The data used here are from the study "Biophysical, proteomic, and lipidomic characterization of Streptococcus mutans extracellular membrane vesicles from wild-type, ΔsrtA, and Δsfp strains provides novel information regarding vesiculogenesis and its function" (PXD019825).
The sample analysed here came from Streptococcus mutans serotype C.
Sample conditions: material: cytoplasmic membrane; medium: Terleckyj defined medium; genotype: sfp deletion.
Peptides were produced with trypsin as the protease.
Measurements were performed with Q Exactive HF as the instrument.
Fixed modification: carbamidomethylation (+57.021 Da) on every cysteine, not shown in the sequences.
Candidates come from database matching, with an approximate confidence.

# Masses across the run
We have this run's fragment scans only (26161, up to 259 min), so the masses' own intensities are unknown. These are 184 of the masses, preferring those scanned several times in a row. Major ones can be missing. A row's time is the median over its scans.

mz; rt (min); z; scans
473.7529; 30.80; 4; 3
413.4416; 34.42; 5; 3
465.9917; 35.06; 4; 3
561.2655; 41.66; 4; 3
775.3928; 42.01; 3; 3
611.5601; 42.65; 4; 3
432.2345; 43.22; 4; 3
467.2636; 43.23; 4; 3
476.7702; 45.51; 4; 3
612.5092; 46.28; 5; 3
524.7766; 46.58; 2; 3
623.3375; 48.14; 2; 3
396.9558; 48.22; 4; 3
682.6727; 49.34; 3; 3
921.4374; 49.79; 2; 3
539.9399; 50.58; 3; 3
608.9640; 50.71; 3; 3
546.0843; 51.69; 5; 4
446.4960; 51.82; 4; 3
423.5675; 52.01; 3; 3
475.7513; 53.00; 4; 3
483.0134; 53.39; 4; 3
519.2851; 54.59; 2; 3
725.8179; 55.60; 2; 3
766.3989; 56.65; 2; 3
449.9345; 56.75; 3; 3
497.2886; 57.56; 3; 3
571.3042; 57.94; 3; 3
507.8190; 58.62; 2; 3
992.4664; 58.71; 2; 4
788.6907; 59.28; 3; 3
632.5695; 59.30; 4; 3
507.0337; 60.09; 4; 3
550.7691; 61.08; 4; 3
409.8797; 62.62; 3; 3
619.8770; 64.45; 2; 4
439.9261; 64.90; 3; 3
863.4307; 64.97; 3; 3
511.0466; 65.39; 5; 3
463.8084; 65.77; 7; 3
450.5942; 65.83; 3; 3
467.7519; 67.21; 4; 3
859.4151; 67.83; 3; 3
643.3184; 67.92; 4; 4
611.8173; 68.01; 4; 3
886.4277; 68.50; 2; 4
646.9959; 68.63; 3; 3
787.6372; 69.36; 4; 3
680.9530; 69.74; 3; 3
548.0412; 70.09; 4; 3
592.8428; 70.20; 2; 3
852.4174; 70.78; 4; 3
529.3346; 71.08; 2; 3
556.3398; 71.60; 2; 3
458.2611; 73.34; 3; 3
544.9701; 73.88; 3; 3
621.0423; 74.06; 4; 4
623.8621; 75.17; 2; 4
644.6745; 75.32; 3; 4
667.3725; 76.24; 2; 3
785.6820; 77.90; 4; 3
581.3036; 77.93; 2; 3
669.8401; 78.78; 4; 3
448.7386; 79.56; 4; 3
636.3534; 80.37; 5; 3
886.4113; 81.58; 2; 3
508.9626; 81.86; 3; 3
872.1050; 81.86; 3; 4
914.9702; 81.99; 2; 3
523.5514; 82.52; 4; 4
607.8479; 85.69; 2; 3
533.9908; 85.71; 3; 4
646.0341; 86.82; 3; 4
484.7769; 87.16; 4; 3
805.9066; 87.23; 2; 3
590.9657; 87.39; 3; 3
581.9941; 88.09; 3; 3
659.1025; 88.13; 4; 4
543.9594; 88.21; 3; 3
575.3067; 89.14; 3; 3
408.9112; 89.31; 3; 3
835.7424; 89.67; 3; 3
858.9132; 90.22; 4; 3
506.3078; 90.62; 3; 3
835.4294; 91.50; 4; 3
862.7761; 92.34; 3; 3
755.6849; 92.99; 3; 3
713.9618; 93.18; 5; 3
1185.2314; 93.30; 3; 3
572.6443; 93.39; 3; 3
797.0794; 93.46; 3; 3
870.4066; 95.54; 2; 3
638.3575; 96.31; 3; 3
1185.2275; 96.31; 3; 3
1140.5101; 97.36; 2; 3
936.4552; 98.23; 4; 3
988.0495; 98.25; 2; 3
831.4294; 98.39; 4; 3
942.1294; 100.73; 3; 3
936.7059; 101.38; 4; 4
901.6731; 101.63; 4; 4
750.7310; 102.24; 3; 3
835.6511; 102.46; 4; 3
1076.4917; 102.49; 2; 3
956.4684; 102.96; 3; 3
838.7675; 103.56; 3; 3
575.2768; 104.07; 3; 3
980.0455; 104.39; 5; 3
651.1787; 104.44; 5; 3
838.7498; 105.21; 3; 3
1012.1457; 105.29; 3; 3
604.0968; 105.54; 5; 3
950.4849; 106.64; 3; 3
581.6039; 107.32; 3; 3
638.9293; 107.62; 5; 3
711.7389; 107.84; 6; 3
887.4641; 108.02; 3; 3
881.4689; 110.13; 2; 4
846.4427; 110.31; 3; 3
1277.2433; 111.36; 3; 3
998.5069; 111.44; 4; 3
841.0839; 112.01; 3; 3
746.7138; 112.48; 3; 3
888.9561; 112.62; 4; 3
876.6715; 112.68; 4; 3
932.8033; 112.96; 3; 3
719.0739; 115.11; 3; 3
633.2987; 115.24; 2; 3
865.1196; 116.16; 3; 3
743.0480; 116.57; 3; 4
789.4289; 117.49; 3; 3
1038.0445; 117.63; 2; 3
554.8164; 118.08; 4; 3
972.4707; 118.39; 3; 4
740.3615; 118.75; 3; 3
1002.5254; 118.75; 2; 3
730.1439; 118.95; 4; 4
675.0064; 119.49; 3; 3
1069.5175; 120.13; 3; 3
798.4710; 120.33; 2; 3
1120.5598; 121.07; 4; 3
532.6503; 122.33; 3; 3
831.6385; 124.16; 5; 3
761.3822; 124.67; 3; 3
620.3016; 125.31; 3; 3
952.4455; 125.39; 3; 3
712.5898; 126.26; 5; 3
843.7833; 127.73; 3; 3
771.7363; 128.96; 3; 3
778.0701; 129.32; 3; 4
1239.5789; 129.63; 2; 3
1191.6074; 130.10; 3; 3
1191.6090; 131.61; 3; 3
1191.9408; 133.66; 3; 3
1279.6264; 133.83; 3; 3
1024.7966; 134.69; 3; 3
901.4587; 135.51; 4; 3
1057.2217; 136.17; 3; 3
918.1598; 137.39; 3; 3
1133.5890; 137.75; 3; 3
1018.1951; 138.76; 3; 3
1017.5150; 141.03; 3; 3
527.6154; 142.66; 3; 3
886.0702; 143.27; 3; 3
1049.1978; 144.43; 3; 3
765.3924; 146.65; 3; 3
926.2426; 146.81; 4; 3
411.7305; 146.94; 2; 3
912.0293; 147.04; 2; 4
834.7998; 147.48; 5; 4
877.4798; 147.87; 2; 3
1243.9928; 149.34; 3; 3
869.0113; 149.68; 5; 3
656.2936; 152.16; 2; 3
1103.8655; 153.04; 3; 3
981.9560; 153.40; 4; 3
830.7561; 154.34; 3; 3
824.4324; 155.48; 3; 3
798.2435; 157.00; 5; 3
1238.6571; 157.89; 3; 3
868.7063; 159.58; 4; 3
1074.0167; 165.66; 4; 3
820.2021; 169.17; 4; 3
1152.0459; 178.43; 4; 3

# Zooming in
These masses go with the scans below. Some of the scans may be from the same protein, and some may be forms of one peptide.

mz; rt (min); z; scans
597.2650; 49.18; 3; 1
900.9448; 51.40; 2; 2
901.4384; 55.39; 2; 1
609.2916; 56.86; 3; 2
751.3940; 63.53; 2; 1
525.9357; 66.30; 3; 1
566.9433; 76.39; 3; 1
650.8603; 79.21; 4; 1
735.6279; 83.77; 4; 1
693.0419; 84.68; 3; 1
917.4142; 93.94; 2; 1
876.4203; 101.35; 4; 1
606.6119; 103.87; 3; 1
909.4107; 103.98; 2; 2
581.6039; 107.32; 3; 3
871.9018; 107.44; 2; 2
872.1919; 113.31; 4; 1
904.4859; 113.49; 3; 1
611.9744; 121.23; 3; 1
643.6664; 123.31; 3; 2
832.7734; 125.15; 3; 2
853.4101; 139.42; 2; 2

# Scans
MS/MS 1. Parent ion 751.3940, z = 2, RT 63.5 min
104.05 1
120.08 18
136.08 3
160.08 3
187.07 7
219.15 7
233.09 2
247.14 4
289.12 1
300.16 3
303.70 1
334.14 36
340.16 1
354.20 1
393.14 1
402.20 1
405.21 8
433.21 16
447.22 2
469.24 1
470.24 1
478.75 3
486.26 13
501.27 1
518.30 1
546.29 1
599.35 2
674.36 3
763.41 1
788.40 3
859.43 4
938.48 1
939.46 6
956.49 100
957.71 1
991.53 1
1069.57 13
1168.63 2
Matches:
1. GEFVIPANSLANNR	99%
Peaks accounted for: 674.36 is y6; 788.40 is y7; 859.43 is y8; 956.49 is y9; 478.75 is y9++; 1069.57 is y10; 1168.63 is y11; 187.07 is b2; 334.14 is b3; 433.21 is b4; 546.29 is b5; 938.48 is y9-H2O; 939.46 is y9-NH3; 470.24 is y9-NH3++; 405.21 is a4; 518.30 is a5; 219.15 is internal-FV-CO; 247.14 is internal-FV; 120.08 is immonium F

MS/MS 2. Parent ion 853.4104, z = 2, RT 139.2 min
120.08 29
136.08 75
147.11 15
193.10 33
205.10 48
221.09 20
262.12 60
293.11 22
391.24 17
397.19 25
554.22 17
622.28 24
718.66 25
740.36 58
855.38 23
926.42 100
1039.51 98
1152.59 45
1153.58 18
Matches:
1. FGGYELLADFSDLMK	99%
Peaks accounted for: 147.11 is y1; 391.24 is y3; 740.36 is y6; 855.38 is y7; 926.42 is y8; 1039.51 is y9; 1152.59 is y10; 205.10 is b2; 262.12 is b3; 554.22 is b5; 193.10 is internal-GY-CO; 221.09 is internal-GY; 293.11 is internal-YE; 120.08 is immonium F; 136.08 is immonium Y

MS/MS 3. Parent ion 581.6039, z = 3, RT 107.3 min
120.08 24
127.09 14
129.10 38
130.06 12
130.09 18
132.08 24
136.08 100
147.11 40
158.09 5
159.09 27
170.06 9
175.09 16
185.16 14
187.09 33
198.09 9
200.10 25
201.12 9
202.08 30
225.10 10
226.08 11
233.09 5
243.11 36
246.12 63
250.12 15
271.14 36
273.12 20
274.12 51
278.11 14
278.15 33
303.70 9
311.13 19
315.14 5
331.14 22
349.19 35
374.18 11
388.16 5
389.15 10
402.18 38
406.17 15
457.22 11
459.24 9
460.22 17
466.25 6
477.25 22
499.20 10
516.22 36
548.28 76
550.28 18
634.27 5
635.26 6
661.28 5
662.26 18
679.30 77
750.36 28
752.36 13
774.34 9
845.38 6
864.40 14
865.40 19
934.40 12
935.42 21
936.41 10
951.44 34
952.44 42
Matches:
1. SWQNYISNAMAQAMK	99%
Peaks accounted for: 147.11 is y1; 278.15 is y2; 349.19 is y3; 477.25 is y4; 548.28 is y5; 750.36 is y7; 864.40 is y8; 951.44 is y9; 274.12 is b2; 402.18 is b3; 516.22 is b4; 129.10 is y1-H2O; 130.09 is y1-NH3; 459.24 is y4-H2O; 460.22 is y4-NH3; 934.40 is y9-NH3; 499.20 is b4-NH3; 661.28 is b5-H2O; 662.26 is b5-NH3; 246.12 is a2; 374.18 is a3; 200.10 is internal-AQ; 201.12 is internal-IS; 202.08 is internal-SN; 243.11 is internal-QN; 250.12 is internal-NY-CO; 271.14 is internal-AQA; 273.12 is internal-SNA; 278.11 is internal-NY; 315.14 is internal-WQ; 331.14 is internal-MAQ; 388.16 is internal-NAMA; 406.17 is internal-QNY; 136.08 is immonium Y; 159.09 is immonium W

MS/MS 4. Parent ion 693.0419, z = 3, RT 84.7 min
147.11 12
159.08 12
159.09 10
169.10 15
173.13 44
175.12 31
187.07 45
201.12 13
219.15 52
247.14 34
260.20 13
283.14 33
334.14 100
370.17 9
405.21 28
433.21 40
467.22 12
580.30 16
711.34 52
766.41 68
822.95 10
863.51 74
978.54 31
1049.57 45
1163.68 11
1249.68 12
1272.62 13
Relative to scan 1, this peptide measures about 575.33 Da heavier. Recurring here: that scan's b2, b3 and b4. Shifted by that mass, divided by the ion's charge: scan 1's y6 to 1249.68 (y11 here), y9++ to 766.41 (y14++ here).
Matches:
1. GEFVIPANSLAN[Deamidated]NRGYLLK	95%
Peaks accounted for: 147.11 is y1; 260.20 is y2; 863.51 is y7; 978.54 is y8; 1049.57 is y9; 1249.68 is y11; 766.41 is y14++; 822.95 is y15++; 187.07 is b2; 334.14 is b3; 433.21 is b4; 159.08 is a2; 405.21 is a4; 169.10 is internal-PA; 173.13 is internal-SL-CO; 201.12 is internal-SL; 219.15 is internal-FV-CO; 247.14 is internal-FV; 283.14 is internal-PAN; 370.17 is internal-PANS

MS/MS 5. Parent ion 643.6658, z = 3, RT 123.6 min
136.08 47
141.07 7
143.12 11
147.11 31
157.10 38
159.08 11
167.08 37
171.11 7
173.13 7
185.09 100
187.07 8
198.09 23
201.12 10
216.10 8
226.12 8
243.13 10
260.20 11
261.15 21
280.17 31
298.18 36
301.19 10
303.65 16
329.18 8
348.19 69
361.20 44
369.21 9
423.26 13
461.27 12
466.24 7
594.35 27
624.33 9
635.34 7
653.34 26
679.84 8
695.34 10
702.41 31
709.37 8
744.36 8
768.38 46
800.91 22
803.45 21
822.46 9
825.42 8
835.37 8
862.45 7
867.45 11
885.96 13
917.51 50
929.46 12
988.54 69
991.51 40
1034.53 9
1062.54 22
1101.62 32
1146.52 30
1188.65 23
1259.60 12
Matches:
1. NLIETVEKFLTYSDEK	60%
Peaks accounted for: 147.11 is y1; 1259.60 is y10; 679.84 is y11++; 653.34 is b6-NH3; 136.08 is immonium Y

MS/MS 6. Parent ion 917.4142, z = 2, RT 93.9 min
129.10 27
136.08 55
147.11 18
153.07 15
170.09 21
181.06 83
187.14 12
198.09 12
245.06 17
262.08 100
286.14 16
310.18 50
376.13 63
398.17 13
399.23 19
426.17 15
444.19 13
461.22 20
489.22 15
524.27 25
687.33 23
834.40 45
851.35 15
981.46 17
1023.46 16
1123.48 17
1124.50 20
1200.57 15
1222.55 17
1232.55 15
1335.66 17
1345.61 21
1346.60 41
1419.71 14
Matches:
1. NM[Oxidation]NINSYFFYDVYK	99%
Peaks accounted for: 147.11 is y1; 310.18 is y2; 524.27 is y4; 687.33 is y5; 834.40 is y6; 981.46 is y7; 1345.61 is y10; 262.08 is b2; 376.13 is b3; 489.22 is b4; 129.10 is y1-H2O; 198.09 is b2-CH4SO; 245.06 is b2-NH3; 461.22 is a4; 398.17 is internal-SYF; 426.17 is internal-FYD; 136.08 is immonium Y

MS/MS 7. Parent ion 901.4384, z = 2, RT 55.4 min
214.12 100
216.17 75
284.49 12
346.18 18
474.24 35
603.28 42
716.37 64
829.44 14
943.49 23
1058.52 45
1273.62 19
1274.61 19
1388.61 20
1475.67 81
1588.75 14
Matches:
1. VNISDSQN[Deamidated]NILEQGNR	90%
2. VNISDSQNN[Deamidated]ILEQGNR	5%
Too few site-determining ions to place the modification firmly.
Peaks accounted for (best match): 346.18 is y3; 474.24 is y4; 603.28 is y5; 716.37 is y6; 829.44 is y7; 943.49 is y8; 1058.52 is y9; 1273.62 is y11; 1475.67 is y13; 1588.75 is y14; 214.12 is b2

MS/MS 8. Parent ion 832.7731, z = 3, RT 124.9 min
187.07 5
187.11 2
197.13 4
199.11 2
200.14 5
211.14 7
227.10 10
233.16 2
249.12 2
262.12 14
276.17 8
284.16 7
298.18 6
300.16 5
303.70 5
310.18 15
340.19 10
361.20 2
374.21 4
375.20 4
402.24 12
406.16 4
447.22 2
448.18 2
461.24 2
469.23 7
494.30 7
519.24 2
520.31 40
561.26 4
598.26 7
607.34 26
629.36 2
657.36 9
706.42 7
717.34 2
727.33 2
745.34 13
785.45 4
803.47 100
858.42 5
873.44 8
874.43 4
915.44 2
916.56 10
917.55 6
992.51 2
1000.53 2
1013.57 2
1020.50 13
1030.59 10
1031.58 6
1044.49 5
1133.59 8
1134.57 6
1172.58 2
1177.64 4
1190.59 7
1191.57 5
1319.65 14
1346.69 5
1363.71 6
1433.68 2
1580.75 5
Matches:
1. FKPEIEEFIGEFNLPVSPLYK	99%
Peaks accounted for: 310.18 is y2; 520.31 is y4; 607.34 is y5; 706.42 is y6; 803.47 is y7; 402.24 is y7++; 916.56 is y8; 1030.59 is y9; 1177.64 is y10; 1363.71 is y12; 276.17 is b2; 873.44 is b7; 1020.50 is b8; 1133.59 is b9; 1190.59 is b10; 1319.65 is b11; 1580.75 is b13; 785.45 is y7-H2O; 1013.57 is y9-NH3; 1346.69 is y12-NH3; 1172.58 is b10-H2O; 992.51 is a8; 187.07 is internal-GE; 187.11 is internal-VS; 197.13 is internal-PV; 199.11 is internal-PE-CO; 211.14 is internal-LP; 227.10 is internal-PE; 262.12 is internal-FN; 284.16 is internal-PVS; 298.18 is internal-SPL; 300.16 is internal-IGE; 340.19 is internal-PEI; 374.21 is internal-PLY; 375.20 is internal-FNL; 406.16 is internal-EEF; 447.22 is internal-EFIG; 448.18 is internal-GEFN; 461.24 is internal-SPLY; 469.23 is internal-PEIE; 494.30 is internal-PVSPL; 519.24 is internal-IEEF; 657.36 is internal-PVSPLY; 745.34 is internal-PEIEEF

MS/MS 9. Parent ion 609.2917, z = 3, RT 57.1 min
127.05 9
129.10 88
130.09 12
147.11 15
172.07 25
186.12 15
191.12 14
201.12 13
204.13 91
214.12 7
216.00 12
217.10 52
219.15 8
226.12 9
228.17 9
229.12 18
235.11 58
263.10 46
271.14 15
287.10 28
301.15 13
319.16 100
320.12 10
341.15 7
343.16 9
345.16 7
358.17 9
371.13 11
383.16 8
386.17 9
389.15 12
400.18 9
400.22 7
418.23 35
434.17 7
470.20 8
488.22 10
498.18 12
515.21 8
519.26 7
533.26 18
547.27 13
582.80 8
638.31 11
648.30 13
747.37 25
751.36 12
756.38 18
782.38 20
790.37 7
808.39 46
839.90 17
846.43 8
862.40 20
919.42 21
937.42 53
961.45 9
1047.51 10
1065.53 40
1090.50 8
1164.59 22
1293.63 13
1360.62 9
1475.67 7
Matches: no reliable match

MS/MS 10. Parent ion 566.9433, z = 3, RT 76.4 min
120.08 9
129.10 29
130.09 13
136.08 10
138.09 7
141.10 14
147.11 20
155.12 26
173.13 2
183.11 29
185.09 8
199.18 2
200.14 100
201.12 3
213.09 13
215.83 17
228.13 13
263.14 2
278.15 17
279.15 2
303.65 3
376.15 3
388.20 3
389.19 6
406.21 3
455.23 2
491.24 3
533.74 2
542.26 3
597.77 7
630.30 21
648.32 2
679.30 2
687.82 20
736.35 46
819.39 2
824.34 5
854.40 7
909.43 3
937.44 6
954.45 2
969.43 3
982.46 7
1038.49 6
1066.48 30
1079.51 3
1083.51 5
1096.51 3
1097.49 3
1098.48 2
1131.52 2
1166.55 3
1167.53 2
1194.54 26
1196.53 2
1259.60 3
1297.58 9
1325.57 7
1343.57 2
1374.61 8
Matches:
1. NLPDYYRELEQMK	99%
Peaks accounted for: 147.11 is y1; 278.15 is y2; 406.21 is y3; 1259.60 is y9; 630.30 is y9++; 687.82 is y10++; 736.35 is y11++; 491.24 is y11+++; 228.13 is b2; 129.10 is y1-H2O; 130.09 is y1-NH3; 388.20 is y3-H2O; 389.19 is y3-NH3; 1079.51 is y8-NH3; 679.30 is y10-NH3++; 200.14 is a2; 185.09 is internal-PD-CO; 213.09 is internal-PD; 376.15 is internal-PDY; 136.08 is immonium Y

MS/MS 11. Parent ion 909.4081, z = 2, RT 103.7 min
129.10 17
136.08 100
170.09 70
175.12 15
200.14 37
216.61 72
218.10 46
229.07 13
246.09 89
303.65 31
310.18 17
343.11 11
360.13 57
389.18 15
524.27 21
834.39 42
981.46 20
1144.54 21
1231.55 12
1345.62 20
Compared with scan 6, the neutral mass is about 16.01 Da lighter. The peaks in common include that scan's y2, y4, y6, y7 and y10.
Matches:
1. NMNINSYFFYDVYK	90%
Peaks accounted for: 310.18 is y2; 524.27 is y4; 834.39 is y6; 981.46 is y7; 1144.54 is y8; 1231.55 is y9; 1345.62 is y10; 246.09 is b2; 360.13 is b3; 129.10 is y1-H2O; 229.07 is b2-NH3; 343.11 is b3-NH3; 218.10 is a2; 136.08 is immonium Y

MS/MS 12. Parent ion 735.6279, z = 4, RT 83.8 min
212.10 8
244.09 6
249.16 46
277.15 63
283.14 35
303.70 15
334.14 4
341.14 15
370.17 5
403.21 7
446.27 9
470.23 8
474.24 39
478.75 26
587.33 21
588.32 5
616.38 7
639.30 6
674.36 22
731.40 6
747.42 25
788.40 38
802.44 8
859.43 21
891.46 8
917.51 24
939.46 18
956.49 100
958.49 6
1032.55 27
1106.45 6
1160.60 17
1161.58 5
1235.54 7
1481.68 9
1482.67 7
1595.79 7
Against scan 1, this peptide measures about 1437.71 Da heavier. Recurring here: scan 1's y6, y7, y8, y9 and y9++.
Matches:
1. YLLPNESYTTQKGEFVIPANSLANNR	90%
Peaks accounted for: 403.21 is y3; 474.24 is y4; 587.33 is y5; 674.36 is y6; 788.40 is y7; 859.43 is y8; 956.49 is y9; 478.75 is y9++; 277.15 is b2; 939.46 is y9-NH3; 470.23 is y9-NH3++; 1161.58 is y21-NH3++; 249.16 is a2; 212.10 is internal-PN; 244.09 is internal-NE; 341.14 is internal-PNE; 370.17 is internal-PANS

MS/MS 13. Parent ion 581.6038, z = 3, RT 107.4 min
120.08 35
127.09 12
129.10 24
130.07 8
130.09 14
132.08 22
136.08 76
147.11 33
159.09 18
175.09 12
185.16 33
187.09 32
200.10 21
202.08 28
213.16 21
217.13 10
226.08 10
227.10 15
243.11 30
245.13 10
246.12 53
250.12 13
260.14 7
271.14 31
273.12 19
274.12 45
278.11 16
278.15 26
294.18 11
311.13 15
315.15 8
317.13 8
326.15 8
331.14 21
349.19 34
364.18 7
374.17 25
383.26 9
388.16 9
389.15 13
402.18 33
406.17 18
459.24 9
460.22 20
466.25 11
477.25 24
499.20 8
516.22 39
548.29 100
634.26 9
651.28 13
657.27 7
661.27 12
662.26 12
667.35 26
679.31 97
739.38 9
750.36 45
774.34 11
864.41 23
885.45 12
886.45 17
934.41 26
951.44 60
Same precursor as scan 3 and at about the same time. The peaks in common include scan 3's y1, y2, y3, y4, y5, y7, y8 and y9.
Matches:
1. SWQNYISNAMAQAMK	99%
Peaks accounted for: 147.11 is y1; 278.15 is y2; 349.19 is y3; 477.25 is y4; 548.29 is y5; 750.36 is y7; 864.41 is y8; 951.44 is y9; 274.12 is b2; 402.18 is b3; 516.22 is b4; 129.10 is y1-H2O; 130.09 is y1-NH3; 260.14 is y2-H2O; 459.24 is y4-H2O; 460.22 is y4-NH3; 934.41 is y9-NH3; 499.20 is b4-NH3; 661.27 is b5-H2O; 662.26 is b5-NH3; 246.12 is a2; 200.10 is internal-AQ; 202.08 is internal-SN; 243.11 is internal-QN; 250.12 is internal-NY-CO; 271.14 is internal-AQA; 273.12 is internal-SNA; 278.11 is internal-NY; 315.15 is internal-WQ; 317.13 is internal-NAM; 331.14 is internal-MAQ; 388.16 is internal-NAMA; 136.08 is immonium Y; 159.09 is immonium W

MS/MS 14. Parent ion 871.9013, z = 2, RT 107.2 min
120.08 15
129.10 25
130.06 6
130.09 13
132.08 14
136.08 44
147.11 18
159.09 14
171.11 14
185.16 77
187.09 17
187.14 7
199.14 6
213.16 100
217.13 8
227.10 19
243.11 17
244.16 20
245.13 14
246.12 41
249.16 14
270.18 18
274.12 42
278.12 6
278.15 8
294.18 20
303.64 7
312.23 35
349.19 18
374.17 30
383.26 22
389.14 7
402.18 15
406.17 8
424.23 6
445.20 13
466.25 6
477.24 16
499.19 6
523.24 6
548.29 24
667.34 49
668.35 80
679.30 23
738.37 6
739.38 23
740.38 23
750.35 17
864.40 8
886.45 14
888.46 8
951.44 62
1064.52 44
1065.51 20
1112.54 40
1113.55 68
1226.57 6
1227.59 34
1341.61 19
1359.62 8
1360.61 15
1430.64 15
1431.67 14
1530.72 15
The same neutral mass as scan 13, in a different charge state and at about the same time. Recurring here: that scan's y1, y2, y3, y4, y5, y7, y8 and y9.
Matches:
1. SWQNYISNAMAQAMK	99%
Peaks accounted for: 147.11 is y1; 278.15 is y2; 349.19 is y3; 477.24 is y4; 548.29 is y5; 750.35 is y7; 864.40 is y8; 951.44 is y9; 1064.52 is y10; 1227.59 is y11; 1341.61 is y12; 274.12 is b2; 402.18 is b3; 129.10 is y1-H2O; 130.09 is y1-NH3; 499.19 is b4-NH3; 246.12 is a2; 406.17 is internal-QNY; 136.08 is immonium Y; 159.09 is immonium W

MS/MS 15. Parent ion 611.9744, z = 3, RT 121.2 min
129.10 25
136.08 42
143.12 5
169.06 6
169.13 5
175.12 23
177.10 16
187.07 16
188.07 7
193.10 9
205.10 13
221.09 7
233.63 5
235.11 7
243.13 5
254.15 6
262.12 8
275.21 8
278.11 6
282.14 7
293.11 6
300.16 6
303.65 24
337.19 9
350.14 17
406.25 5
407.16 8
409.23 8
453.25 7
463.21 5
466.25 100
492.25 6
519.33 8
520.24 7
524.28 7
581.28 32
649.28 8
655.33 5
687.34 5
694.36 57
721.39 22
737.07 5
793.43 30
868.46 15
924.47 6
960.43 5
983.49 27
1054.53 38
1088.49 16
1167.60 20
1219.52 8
Relative to scan 2, this peptide measures about 128.10 Da heavier. The peaks in common include scan 2's b2 and b3. Shifted by that mass: that scan's y1 to 275.21 (y2 here), y3 to 519.33 (y4 here), y6 to 868.46 (y7 here), y7 to 983.49 (y8 here), y8 to 1054.53 (y9 here).
Matches:
1. FGGYELLADFSDLMKK	99%
Peaks accounted for: 275.21 is y2; 406.25 is y3; 519.33 is y4; 721.39 is y6; 868.46 is y7; 983.49 is y8; 492.25 is y8++; 1054.53 is y9; 1167.60 is y10; 205.10 is b2; 262.12 is b3; 129.10 is y1-H2O; 177.10 is a2; 278.11 is internal-GGY; 350.14 is internal-GYE; 407.16 is internal-GGYE; 136.08 is immonium Y
Probably co-isolated: EGLMTTIHAYTGDQMVLDGPHR (4+), giving 175.12 is y1; 187.07 is b2; 300.16 is b3; 409.23 is y3; 466.25 is y4; 581.28 is y5; 694.36 is y6; 793.43 is y7

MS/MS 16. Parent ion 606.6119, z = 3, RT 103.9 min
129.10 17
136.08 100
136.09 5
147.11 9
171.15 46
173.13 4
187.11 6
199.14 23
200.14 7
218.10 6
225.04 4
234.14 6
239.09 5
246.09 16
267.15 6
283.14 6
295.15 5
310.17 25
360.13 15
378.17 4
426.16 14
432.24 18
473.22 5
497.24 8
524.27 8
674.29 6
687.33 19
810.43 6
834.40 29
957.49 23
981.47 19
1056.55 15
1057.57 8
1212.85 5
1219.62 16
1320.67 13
The same neutral mass as scan 11, at another charge and at about the same time. Recurring here: scan 11's b2, b3, y2, y4, y6 and y7.
Matches:
1. NMNINSYFFYDVYK	99%
Peaks accounted for: 147.11 is y1; 310.17 is y2; 524.27 is y4; 687.33 is y5; 834.40 is y6; 981.47 is y7; 246.09 is b2; 360.13 is b3; 473.22 is b4; 674.29 is b6; 129.10 is y1-H2O; 218.10 is a2; 426.16 is internal-FYD; 136.08 is immonium Y

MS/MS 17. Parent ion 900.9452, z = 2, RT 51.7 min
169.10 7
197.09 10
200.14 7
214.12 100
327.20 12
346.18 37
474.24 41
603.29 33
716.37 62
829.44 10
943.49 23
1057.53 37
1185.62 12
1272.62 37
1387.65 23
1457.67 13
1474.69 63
Against scan 7, this peptide measures about 0.99 Da lighter. Shared peaks include scan 7's b2, y3, y4, y5, y6, y7 and y8. Shifted by that mass: scan 7's y9 to 1057.53, y11 to 1272.62, y13 to 1474.69.
Matches:
1. VNISDSQNNILEQGNR	99%
Peaks accounted for: 346.18 is y3; 474.24 is y4; 603.29 is y5; 716.37 is y6; 829.44 is y7; 943.49 is y8; 1057.53 is y9; 1272.62 is y11; 1387.65 is y12; 1474.69 is y13; 214.12 is b2; 327.20 is b3; 1457.67 is y13-NH3; 197.09 is b2-NH3

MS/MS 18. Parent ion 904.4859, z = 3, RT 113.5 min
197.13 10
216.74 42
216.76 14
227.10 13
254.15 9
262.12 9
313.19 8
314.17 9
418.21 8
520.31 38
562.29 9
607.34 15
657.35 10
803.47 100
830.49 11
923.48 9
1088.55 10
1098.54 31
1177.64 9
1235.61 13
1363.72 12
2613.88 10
Relative to scan 8, this peptide measures about 215.14 Da heavier. The peaks in common include that scan's y4, y5, y7 and y12.
Matches:
1. SKFKPEIEEFIGEFNLPVSPLYK	90%
Peaks accounted for: 520.31 is y4; 607.34 is y5; 803.47 is y7; 1363.72 is y12; 830.49 is b7; 1088.55 is b9; 1235.61 is b10; 197.13 is internal-PV; 227.10 is internal-PE; 262.12 is internal-FN

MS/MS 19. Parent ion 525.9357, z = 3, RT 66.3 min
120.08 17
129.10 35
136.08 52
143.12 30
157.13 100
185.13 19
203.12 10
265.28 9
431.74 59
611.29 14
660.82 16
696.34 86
Matches:
1. AIAVEDDWRTFPR	90%
Peaks accounted for: 431.74 is y6++; 611.29 is y9++; 660.82 is y10++; 696.34 is y11++; 185.13 is b2; 157.13 is a2; 120.08 is immonium F

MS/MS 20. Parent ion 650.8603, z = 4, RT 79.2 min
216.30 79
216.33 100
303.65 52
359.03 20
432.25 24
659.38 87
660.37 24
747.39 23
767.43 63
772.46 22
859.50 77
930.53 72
Matches:
1. KLLDNYPQHSFITLASLNLKER	90%
Peaks accounted for: 432.25 is y3; 659.38 is y5; 772.46 is y6; 930.53 is y8; 747.39 is b6

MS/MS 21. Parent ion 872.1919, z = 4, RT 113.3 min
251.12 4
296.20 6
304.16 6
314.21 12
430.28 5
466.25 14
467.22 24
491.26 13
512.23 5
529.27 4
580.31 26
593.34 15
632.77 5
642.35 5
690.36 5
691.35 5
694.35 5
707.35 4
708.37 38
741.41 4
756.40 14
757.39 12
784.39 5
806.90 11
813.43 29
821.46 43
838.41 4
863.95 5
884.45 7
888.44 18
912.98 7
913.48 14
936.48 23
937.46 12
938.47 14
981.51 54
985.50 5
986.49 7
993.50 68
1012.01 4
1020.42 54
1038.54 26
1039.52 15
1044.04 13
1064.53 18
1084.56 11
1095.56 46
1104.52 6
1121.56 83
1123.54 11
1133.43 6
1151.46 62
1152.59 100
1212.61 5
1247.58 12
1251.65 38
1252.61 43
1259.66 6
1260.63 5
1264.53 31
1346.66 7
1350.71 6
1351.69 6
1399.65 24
Matches:
1. VITVDNVSPLLDHHNAVYVFMGAGDIQLYER	99%
Peaks accounted for: 304.16 is y2; 467.22 is y3; 580.31 is y4; 708.37 is y5; 821.46 is y6; 936.48 is y7; 993.50 is y8; 1064.53 is y9; 1121.56 is y10; 1252.61 is y11; 1399.65 is y12; 314.21 is b3; 642.35 is b6; 741.41 is b7; 912.98 is b17++; 1044.04 is b19++; 690.36 is y5-H2O; 1104.52 is y10-NH3; 296.20 is b3-H2O; 985.50 is b18-H2O++; 913.48 is b17++ isotope
Probably co-isolated: TPLADDEYDMIVVGGGPAGYYAAIR (3+), giving 593.34 is y5; 756.40 is y6; 813.43 is y7; 981.51 is y9; 1095.56 is y11; 1151.46 is b10; 1251.65 is y13; 1264.53 is b11; 1350.71 is y14

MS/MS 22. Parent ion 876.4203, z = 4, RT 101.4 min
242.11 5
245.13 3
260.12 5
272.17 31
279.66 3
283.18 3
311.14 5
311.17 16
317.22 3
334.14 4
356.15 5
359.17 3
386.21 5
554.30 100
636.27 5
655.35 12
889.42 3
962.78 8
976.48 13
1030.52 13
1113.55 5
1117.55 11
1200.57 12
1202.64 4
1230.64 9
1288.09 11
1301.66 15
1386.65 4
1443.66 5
Matches:
1. SATNPFPNVPKFDQSWNWWSHSQVETDAVK	60%
Peaks accounted for: 317.22 is y3; 976.48 is y9; 1113.55 is y10; 1200.57 is y11; 1386.65 is y12; 1288.09 is y21++; 260.12 is b3; 242.11 is b3-H2O; 356.15 is b4-H2O

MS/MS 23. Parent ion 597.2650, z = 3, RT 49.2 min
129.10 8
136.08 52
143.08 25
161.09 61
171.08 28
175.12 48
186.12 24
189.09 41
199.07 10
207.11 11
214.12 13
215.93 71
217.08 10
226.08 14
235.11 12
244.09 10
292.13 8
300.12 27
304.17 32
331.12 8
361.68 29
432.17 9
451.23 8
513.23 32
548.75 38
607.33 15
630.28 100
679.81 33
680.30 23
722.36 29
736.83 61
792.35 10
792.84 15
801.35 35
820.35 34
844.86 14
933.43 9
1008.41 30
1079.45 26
Matches:
1. TSENVYAGMDDEFRR	99%
Peaks accounted for: 175.12 is y1; 607.33 is y4; 304.17 is y4++; 722.36 is y5; 361.68 is y5++; 513.23 is y8++; 548.75 is y9++; 630.28 is y10++; 679.81 is y11++; 736.83 is y12++; 801.35 is y13++; 189.09 is b2; 432.17 is b4; 1079.45 is y9-NH3; 792.35 is y13-H2O++; 792.84 is y13-NH3++; 171.08 is b2-H2O; 300.12 is b3-H2O; 161.09 is a2; 186.12 is internal-NV-CO; 199.07 is internal-SE-H2O; 207.11 is internal-YA-CO; 214.12 is internal-NV; 217.08 is internal-SE; 226.08 is internal-EN-H2O; 235.11 is internal-YA; 244.09 is internal-EN; 292.13 is internal-YAG; 331.12 is internal-SEN; 136.08 is immonium Y

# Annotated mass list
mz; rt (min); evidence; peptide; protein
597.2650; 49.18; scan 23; TSENVYAGMDDEFRR; murM
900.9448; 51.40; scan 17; VNISDSQNNILEQGNR; dexA
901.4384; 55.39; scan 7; VNISDSQN[Deamidated]NILEQGNR (site uncertain); dexA
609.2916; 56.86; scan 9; unlabelled; -
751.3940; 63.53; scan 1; GEFVIPANSLANNR; dexA
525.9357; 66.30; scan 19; AIAVEDDWRTFPR; dexA
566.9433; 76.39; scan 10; NLPDYYRELEQMK; dexA
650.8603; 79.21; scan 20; KLLDNYPQHSFITLASLNLKER; murM
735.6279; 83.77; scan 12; YLLPNESYTTQKGEFVIPANSLANNR; dexA
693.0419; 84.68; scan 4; GEFVIPANSLAN[Deamidated]NRGYLLK; dexA
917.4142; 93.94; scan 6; NM[Oxidation]NINSYFFYDVYK; dexA
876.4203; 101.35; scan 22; SATNPFPNVPKFDQSWNWWSHSQVETDAVK (uncertain); dexA, if the peptide is right
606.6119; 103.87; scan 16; NMNINSYFFYDVYK; dexA
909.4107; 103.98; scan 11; NMNINSYFFYDVYK; dexA
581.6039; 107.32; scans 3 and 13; SWQNYISNAMAQAMK; dexA
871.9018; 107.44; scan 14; SWQNYISNAMAQAMK; dexA
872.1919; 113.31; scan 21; VITVDNVSPLLDHHNAVYVFMGAGDIQLYER; murC
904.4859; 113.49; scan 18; SKFKPEIEEFIGEFNLPVSPLYK; murM
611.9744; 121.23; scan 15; FGGYELLADFSDLMKK; murM
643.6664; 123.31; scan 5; NLIETVEKFLTYSDEK (uncertain); Recombinase (A0AAX1K219), if the peptide is right
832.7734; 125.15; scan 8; FKPEIEEFIGEFNLPVSPLYK; murM
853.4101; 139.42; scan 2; FGGYELLADFSDLMK; murM

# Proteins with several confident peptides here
- Scans 1, 3, 4, 6, 7, 10, 11, 12, 13, 14, 16, 17 and 19: 8 peptides of Dextranase (dexA, Q54443). These scans cover residues 158-217, 235-261 and 361-375 of its 850 residues. Scan 22 may belong here too.
- Scans 2, 8, 15, 18, 20 and 23: 6 peptides of Peptidoglycan branched peptide synthesis protein MurM (murM, Q8DV07). These scans cover residues 190-205, 222-243, 311-325 and 366-388 of its 404 residues.